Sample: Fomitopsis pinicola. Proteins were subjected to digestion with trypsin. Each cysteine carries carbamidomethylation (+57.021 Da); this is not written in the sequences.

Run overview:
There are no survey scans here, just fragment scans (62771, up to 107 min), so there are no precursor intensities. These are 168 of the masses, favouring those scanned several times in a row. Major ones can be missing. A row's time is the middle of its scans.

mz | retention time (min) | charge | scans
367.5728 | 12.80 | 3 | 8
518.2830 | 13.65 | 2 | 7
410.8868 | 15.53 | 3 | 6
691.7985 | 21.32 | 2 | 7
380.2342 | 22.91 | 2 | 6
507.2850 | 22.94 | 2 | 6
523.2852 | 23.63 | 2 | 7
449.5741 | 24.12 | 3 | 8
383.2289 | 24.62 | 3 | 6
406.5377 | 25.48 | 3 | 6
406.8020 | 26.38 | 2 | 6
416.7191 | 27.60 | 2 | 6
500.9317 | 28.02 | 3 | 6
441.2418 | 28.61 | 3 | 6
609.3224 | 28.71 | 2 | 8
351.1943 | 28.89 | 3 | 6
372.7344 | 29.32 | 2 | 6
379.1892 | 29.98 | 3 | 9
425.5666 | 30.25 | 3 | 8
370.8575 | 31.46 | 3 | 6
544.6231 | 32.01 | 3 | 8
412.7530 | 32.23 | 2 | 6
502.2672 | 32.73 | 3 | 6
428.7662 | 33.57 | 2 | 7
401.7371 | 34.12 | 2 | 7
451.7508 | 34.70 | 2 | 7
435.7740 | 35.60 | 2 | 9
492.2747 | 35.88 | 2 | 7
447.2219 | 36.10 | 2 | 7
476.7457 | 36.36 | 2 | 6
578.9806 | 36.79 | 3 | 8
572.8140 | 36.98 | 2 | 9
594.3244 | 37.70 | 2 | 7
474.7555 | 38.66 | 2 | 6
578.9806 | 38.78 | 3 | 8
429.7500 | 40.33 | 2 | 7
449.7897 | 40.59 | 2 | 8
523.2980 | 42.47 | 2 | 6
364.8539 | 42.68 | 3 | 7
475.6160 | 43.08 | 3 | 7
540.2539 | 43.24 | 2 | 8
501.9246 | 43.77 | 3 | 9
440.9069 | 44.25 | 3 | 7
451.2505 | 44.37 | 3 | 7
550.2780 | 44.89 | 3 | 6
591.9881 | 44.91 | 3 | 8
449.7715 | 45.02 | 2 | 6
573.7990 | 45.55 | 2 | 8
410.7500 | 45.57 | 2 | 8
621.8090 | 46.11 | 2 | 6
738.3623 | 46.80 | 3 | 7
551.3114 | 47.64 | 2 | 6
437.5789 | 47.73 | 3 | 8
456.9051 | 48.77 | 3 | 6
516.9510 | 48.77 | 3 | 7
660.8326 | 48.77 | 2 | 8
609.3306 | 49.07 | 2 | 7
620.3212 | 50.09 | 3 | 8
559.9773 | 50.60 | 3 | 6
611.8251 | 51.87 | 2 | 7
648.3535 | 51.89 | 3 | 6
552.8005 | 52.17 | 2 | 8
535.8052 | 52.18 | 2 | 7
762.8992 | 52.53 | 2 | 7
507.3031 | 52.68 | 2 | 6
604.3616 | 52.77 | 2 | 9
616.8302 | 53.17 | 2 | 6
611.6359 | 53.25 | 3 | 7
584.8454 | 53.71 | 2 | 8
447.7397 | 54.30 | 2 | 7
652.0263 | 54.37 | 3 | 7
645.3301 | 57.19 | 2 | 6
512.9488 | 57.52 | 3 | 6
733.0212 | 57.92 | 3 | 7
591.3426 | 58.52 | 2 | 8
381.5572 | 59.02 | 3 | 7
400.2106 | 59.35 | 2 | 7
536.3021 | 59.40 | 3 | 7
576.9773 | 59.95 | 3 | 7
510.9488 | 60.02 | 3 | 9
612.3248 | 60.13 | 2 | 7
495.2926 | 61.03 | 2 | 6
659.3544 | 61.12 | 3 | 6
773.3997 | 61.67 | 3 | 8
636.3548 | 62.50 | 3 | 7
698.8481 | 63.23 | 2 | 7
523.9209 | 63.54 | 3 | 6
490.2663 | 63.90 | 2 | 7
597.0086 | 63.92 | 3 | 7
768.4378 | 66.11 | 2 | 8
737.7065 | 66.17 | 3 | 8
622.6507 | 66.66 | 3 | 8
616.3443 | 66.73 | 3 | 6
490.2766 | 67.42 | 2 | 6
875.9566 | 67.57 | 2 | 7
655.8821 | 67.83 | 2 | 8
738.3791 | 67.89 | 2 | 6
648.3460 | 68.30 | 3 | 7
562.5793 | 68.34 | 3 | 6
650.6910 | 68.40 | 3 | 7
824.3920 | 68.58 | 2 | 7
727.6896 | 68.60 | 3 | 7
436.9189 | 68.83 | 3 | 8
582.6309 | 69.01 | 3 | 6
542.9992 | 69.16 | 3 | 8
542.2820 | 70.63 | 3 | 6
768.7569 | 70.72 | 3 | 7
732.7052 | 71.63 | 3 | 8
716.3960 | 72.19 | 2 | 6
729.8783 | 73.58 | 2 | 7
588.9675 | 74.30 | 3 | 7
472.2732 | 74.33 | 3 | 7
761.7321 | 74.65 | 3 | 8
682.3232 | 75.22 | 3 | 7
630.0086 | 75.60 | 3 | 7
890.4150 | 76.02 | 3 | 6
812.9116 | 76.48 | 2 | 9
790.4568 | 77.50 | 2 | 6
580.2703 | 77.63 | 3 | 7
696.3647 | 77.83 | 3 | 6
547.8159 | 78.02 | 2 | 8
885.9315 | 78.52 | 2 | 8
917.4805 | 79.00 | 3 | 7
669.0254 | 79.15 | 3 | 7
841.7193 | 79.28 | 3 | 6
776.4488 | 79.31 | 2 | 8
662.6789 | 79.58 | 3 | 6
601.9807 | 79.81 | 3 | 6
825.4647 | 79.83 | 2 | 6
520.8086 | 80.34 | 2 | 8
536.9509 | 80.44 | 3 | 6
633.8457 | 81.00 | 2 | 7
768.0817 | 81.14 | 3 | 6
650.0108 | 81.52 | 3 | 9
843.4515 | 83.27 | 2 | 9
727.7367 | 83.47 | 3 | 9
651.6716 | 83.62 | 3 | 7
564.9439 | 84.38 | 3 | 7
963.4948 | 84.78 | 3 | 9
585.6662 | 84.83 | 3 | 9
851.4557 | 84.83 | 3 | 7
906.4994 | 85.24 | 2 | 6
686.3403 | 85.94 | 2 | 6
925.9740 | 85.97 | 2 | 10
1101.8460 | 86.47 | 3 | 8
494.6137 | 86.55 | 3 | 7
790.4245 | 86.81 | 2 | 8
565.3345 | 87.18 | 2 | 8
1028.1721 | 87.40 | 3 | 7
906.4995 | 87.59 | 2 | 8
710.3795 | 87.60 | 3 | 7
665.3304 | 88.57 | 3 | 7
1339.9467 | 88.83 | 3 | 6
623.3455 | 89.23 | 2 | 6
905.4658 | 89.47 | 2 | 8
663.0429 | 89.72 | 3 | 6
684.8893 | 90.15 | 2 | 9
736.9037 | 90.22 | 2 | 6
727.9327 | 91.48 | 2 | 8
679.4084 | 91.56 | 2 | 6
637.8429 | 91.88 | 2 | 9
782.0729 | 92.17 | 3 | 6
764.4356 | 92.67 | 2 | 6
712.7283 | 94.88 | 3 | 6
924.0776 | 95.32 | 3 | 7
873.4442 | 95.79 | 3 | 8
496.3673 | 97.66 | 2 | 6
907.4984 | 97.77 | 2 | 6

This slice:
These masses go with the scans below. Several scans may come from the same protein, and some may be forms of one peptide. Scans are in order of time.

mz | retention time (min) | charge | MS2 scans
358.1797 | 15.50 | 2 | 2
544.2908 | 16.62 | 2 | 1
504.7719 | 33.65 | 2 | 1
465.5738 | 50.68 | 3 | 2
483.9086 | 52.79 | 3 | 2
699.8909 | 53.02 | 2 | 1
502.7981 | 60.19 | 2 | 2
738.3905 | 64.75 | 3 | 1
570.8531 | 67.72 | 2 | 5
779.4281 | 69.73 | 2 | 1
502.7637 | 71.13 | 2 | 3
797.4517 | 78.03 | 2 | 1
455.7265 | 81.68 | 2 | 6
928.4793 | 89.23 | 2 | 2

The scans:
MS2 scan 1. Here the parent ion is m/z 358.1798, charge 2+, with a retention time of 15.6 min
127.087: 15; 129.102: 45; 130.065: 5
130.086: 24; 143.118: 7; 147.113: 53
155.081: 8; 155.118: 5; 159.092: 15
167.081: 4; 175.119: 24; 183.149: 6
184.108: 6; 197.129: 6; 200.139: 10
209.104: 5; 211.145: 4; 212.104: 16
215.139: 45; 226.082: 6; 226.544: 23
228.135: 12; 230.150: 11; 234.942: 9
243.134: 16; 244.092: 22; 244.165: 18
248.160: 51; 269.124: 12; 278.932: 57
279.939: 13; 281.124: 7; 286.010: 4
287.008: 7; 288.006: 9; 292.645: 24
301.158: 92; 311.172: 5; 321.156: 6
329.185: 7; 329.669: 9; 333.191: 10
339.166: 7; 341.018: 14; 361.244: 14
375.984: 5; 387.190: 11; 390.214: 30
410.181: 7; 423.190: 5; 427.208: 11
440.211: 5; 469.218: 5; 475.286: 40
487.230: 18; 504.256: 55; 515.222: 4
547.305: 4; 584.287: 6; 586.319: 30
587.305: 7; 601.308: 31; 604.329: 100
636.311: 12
Possible peptides:
* GGPNGWK	high, 99%
From: glutathione transferase (FOMPIDRAFT_145952, S8EYW8, Fomitopsis schrenkii)
Fragment matches: 147.11 is y1; 333.19 is y2; 390.21 is y3; 504.26 is y4; 601.31 is y5; 301.16 is y5++; 329.67 is y6++; 212.10 is b3; 129.10 is y1-H2O; 130.09 is y1-NH3; 487.23 is y4-NH3; 584.29 is y5-NH3; 292.65 is y5-NH3++; 321.16 is y6-NH3++; 184.11 is a3; 269.12 is GPN internal; 159.09 is imm(W)

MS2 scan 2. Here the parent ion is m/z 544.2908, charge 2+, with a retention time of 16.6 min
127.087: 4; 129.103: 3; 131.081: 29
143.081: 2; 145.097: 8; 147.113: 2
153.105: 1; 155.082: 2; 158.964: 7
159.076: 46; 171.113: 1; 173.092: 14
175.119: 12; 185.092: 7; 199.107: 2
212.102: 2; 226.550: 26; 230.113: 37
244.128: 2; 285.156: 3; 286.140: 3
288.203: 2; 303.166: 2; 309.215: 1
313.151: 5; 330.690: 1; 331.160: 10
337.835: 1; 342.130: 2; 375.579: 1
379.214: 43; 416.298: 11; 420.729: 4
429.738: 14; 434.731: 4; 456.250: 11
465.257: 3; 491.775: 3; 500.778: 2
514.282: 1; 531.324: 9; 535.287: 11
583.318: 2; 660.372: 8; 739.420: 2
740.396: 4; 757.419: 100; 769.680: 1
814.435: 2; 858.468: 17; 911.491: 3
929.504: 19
Possible peptides:
* SAATPEDKIR	high, 99%
From: glutathione transferase (FOMPIDRAFT_145952, S8EYW8, Fomitopsis schrenkii)
Fragment matches: 175.12 is y1; 288.20 is y2; 416.30 is y3; 531.32 is y4; 660.37 is y5; 330.69 is y5++; 757.42 is y6; 379.21 is y6++; 858.47 is y7; 429.74 is y7++; 929.50 is y8; 465.26 is y8++; 500.78 is y9++; 159.08 is b2; 230.11 is b3; 331.16 is b4; 740.40 is y6-NH3; 420.73 is y7-H2O++; 911.49 is y8-H2O; 456.25 is y8-H2O++; 212.10 is b3-H2O; 313.15 is b4-H2O; 131.08 is a2; 303.17 is a4; 535.29 is precursor-H2O++; 143.08 is AA internal; 145.10 is AT-CO internal; 155.08 is AT-H2O internal; 171.11 is TP-CO internal; 173.09 is AT internal; 199.11 is TP internal; 244.13 is DK internal; 342.13 is PED internal

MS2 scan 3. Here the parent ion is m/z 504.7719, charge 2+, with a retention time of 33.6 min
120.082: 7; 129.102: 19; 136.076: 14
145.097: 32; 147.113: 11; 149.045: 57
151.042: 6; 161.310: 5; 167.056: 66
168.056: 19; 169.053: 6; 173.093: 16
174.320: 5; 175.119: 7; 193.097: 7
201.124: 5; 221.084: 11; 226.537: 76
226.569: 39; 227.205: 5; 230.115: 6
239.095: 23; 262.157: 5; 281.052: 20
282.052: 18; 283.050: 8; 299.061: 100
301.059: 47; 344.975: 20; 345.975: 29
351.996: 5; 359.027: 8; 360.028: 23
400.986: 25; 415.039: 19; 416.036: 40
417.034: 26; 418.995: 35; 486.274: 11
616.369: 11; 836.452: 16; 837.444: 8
Possible peptides:
* TAGYGVAELK	medium, 65%
* none of these	very low, 35%
From: Fe2OG dioxygenase domain-containing protein (FOMPIDRAFT_1048331, S8EFN8, Fomitopsis schrenkii), if the peptide is right
Fragment matches: 147.11 is y1; 616.37 is y6; 836.45 is y8; 173.09 is b2; 230.12 is b3; 129.10 is y1-H2O; 145.10 is a2; 136.08 is imm(Y)

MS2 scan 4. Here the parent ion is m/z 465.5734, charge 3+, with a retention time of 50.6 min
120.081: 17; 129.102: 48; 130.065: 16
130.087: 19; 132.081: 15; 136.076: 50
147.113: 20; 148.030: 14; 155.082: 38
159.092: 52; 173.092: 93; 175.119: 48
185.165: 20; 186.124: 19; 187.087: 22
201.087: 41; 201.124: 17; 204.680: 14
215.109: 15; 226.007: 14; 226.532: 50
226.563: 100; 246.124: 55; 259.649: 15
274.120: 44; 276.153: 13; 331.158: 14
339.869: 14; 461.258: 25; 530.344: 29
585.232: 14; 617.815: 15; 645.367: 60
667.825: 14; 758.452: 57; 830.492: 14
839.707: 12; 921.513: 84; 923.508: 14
Possible peptides:
* AESWYLDINKR	high, 99%
From: Galactokinase (FOMPIDRAFT_1021304, S8FWH7, Fomitopsis schrenkii)
Fragment matches: 175.12 is y1; 530.34 is y4; 645.37 is y5; 758.45 is y6; 921.51 is y7; 461.26 is y7++; 201.09 is b2; 173.09 is a2; 246.12 is SW-CO internal; 274.12 is SW internal; 136.08 is imm(Y); 159.09 is imm(W)

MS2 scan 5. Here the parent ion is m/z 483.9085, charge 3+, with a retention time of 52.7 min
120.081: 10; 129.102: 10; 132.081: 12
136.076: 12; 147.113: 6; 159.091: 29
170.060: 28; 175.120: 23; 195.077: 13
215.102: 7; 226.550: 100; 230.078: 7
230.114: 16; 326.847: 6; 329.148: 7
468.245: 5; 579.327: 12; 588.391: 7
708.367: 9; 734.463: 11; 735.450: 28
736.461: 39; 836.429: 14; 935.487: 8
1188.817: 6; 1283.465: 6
Possible peptides:
* WNDVVQEFEKR	fairly high, 95%
From: Galactokinase (FOMPIDRAFT_1021304, S8FWH7, Fomitopsis schrenkii)
Fragment matches: 175.12 is y1; 579.33 is y4; 708.37 is y5; 836.43 is y6; 935.49 is y7; 468.25 is y7++; 329.15 is NDV internal; 120.08 is imm(F); 159.09 is imm(W)

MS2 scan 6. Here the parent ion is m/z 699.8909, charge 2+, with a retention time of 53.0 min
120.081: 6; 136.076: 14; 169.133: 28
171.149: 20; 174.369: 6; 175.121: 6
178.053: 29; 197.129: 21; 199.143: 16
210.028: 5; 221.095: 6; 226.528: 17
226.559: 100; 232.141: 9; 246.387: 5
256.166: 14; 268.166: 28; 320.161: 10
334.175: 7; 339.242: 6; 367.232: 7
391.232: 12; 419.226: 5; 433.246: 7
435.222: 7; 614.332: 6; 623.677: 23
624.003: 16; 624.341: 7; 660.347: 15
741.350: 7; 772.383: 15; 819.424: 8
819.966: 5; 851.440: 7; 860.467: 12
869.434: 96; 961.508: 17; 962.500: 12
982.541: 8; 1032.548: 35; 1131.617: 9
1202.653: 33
Possible peptides:
* PVAVATSLPQYPR	high, 99%
From: Fe2OG dioxygenase domain-containing protein (FOMPIDRAFT_1048331, S8EFN8, Fomitopsis schrenkii)
Fragment matches: 175.12 is y1; 660.35 is y5; 860.47 is y7; 961.51 is y8; 1032.55 is y9; 1131.62 is y10; 1202.65 is y11; 197.13 is b2; 268.17 is b3; 367.23 is b4; 169.13 is a2; 339.24 is a4; 136.08 is imm(Y)

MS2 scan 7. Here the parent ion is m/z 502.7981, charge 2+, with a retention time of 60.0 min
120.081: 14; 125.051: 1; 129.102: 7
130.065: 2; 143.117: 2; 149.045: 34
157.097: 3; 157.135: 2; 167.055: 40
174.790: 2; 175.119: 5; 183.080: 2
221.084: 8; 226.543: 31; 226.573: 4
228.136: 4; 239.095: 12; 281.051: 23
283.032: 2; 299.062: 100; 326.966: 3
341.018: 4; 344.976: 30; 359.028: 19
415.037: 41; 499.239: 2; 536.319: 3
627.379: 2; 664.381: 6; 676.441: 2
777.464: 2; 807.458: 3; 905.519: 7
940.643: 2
Possible peptides:
* VGAIQTLFR	fairly high, 90%
From: Protein MON2 homolog (FOMPIDRAFT_63021, S8DQ94, Fomitopsis schrenkii)
Fragment matches: 175.12 is y1; 536.32 is y4; 664.38 is y5; 777.46 is y6; 905.52 is y8; 157.10 is b2; 228.14 is b3; 129.10 is a2; 120.08 is imm(F)

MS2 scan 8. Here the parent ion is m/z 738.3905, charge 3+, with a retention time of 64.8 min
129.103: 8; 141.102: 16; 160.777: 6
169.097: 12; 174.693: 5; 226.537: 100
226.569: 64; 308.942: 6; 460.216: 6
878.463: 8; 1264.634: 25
Possible peptides:
* APPALDLSALPADEPTTHQLR	low, 60%
* none of these	low, 40%
From: Protein MON2 homolog (FOMPIDRAFT_63021, S8DQ94, Fomitopsis schrenkii), if the peptide is right
Fragment matches: 1264.63 is y11; 169.10 is b2; 141.10 is a2

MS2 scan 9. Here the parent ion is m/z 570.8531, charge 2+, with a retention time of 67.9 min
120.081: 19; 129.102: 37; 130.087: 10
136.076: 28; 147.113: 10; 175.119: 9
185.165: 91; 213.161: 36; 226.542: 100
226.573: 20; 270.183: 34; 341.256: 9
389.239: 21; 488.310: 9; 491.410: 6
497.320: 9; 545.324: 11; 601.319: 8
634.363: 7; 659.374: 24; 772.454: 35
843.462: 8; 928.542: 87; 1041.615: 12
Possible peptides:
* VLGVLNGVLEK	high, 99%
From: glutathione transferase (FOMPIDRAFT_145952, S8EYW8, Fomitopsis schrenkii)
Fragment matches: 147.11 is y1; 389.24 is y3; 488.31 is y4; 545.32 is y5; 659.37 is y6; 772.45 is y7; 928.54 is y9; 1041.62 is y10; 213.16 is b2; 270.18 is b3; 129.10 is y1-H2O; 130.09 is y1-NH3; 185.17 is a2

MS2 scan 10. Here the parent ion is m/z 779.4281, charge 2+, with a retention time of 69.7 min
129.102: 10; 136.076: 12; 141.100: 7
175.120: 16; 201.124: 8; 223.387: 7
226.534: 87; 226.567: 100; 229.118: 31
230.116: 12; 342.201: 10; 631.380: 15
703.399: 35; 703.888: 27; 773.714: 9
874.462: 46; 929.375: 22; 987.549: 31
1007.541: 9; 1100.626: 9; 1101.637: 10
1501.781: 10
Possible peptides:
* VETQLIGADTLEIR	fairly high, 90%
From: Exocyst complex component Sec3 PIP2-binding N-terminal domain-containing protein (DAEQUDRAFT_659540, A0A165UKH8, Daedalea quercina)
Fragment matches: 175.12 is y1; 631.38 is y5; 874.46 is y8; 987.55 is y9; 1100.63 is y10; 229.12 is b2; 201.12 is a2; 1101.64 is y10 M+1

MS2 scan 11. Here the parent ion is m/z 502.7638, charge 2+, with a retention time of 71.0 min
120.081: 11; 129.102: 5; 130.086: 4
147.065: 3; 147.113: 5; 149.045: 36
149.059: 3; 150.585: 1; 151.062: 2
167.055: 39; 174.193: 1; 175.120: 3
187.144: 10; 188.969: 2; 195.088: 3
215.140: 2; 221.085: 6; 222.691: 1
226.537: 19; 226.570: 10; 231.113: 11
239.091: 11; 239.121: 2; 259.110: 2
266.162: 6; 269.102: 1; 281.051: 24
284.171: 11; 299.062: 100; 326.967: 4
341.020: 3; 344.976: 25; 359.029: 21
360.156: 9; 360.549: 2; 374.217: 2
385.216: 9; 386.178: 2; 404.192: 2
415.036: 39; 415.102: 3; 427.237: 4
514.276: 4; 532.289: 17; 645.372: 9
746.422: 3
Possible peptides:
* [-17.0265]-QFTLFTHK	high, 99%
From: glutathione transferase (FOMPIDRAFT_145952, S8EYW8, Fomitopsis schrenkii)
Fragment matches: 147.11 is y1; 284.17 is y2; 385.22 is y3; 532.29 is y4; 645.37 is y5; 746.42 is y6; 259.11 is b2; 360.16 is b3; 129.10 is y1-H2O; 130.09 is y1-NH3; 266.16 is y2-H2O; 514.28 is y4-H2O; 231.11 is a2; 120.08 is imm(F)

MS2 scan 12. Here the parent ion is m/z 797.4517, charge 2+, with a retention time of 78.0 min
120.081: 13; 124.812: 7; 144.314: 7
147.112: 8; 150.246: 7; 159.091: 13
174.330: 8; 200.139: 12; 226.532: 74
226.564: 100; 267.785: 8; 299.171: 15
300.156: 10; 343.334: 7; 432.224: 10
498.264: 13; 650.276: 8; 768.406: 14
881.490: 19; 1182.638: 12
Possible peptides:
* NLALSTIIGVNPPER	fairly high, 90%
From: dihydroneopterin aldolase (FOMPIDRAFT_1132301, S8F0X9, Fomitopsis schrenkii)
Fragment matches: 498.26 is y4; 768.41 is y7; 881.49 is y8; 1182.64 is y11; 299.17 is b3; 200.14 is a2

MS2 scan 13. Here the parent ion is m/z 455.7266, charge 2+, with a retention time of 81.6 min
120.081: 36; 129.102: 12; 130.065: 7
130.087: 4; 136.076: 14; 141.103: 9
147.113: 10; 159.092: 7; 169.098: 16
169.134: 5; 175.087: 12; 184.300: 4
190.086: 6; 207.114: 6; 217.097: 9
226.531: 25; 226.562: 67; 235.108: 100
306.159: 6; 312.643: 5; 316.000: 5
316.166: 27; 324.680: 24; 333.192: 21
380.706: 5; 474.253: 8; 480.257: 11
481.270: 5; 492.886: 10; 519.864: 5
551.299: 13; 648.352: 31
Possible peptides:
* DFPAFWK	high, 99%
From: glutathione transferase (FOMPIDRAFT_145952, S8EYW8, Fomitopsis schrenkii)
Fragment matches: 147.11 is y1; 333.19 is y2; 480.26 is y3; 551.30 is y4; 648.35 is y5; 324.68 is y5++; 129.10 is y1-H2O; 130.09 is y1-NH3; 316.17 is y2-NH3; 235.11 is a2; 141.10 is PA-CO internal; 169.10 is PA internal; 120.08 is imm(F); 159.09 is imm(W)

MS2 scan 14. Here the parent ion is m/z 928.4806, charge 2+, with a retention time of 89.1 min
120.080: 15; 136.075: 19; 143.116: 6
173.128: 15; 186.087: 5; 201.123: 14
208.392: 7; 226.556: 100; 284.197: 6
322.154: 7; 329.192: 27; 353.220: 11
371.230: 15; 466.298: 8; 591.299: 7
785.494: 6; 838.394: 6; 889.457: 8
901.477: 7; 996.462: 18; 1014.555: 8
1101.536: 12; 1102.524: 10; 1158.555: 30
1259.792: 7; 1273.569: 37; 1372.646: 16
Possible peptides:
* SILGLVDGPDAQVFDGPR	high, 99%
From: dihydroneopterin aldolase (FOMPIDRAFT_1132301, S8F0X9, Fomitopsis schrenkii)
Fragment matches: 329.19 is y3; 591.30 is y5; 889.46 is y8; 1101.54 is y10; 1158.56 is y11; 1273.57 is y12; 1372.65 is y13; 201.12 is b2; 371.23 is b4; 353.22 is b4-H2O; 466.30 is b5-H2O; 173.13 is a2; 284.20 is ILG internal; 120.08 is imm(F)

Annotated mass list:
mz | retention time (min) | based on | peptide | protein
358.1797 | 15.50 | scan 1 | GGPNGWK | glutathione transferase (S8EYW8)
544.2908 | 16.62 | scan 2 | SAATPEDKIR | glutathione transferase (S8EYW8)
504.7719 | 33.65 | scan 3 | TAGYGVAELK (uncertain) | Fe2OG dioxygenase domain-containing protein (S8EFN8), if the peptide is right
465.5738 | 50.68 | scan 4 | AESWYLDINKR | Galactokinase (S8FWH7)
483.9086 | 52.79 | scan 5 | WNDVVQEFEKR | Galactokinase (S8FWH7)
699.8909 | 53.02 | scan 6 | PVAVATSLPQYPR | Fe2OG dioxygenase domain-containing protein (S8EFN8)
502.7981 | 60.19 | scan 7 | VGAIQTLFR | Protein MON2 homolog (S8DQ94)
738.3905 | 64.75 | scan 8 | APPALDLSALPADEPTTHQLR (uncertain) | Protein MON2 homolog (S8DQ94), if the peptide is right
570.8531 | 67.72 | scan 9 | VLGVLNGVLEK | glutathione transferase (S8EYW8)
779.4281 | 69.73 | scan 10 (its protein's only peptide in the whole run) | VETQLIGADTLEIR | Exocyst complex component Sec3 PIP2-binding N-terminal domain-containing protein (A0A165UKH8) (rests on one peptide)
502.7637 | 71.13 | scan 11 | [-17.0265]-QFTLFTHK | glutathione transferase (S8EYW8)
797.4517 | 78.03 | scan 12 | NLALSTIIGVNPPER | dihydroneopterin aldolase (S8F0X9)
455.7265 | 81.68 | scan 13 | DFPAFWK | glutathione transferase (S8EYW8)
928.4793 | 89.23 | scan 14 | SILGLVDGPDAQVFDGPR | dihydroneopterin aldolase (S8F0X9)

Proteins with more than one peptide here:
- Scans 1, 2, 9, 11 and 13: 5 peptides of glutathione transferase (FOMPIDRAFT_145952, S8EYW8, Fomitopsis schrenkii). These scans cover residues 6-20, 92-101, 145-155 and 194-200 of its 223 residues.
- Scans 4 and 5: 2 peptides of Galactokinase (FOMPIDRAFT_1021304, S8FWH7, Fomitopsis schrenkii). These scans cover residues 30-40 and 133-143 of its 546 residues.
- Scans 12 and 14: 2 peptides of dihydroneopterin aldolase (FOMPIDRAFT_1132301, S8F0X9, Fomitopsis schrenkii). These scans cover residues 70-87 and 150-164 of its 258 residues.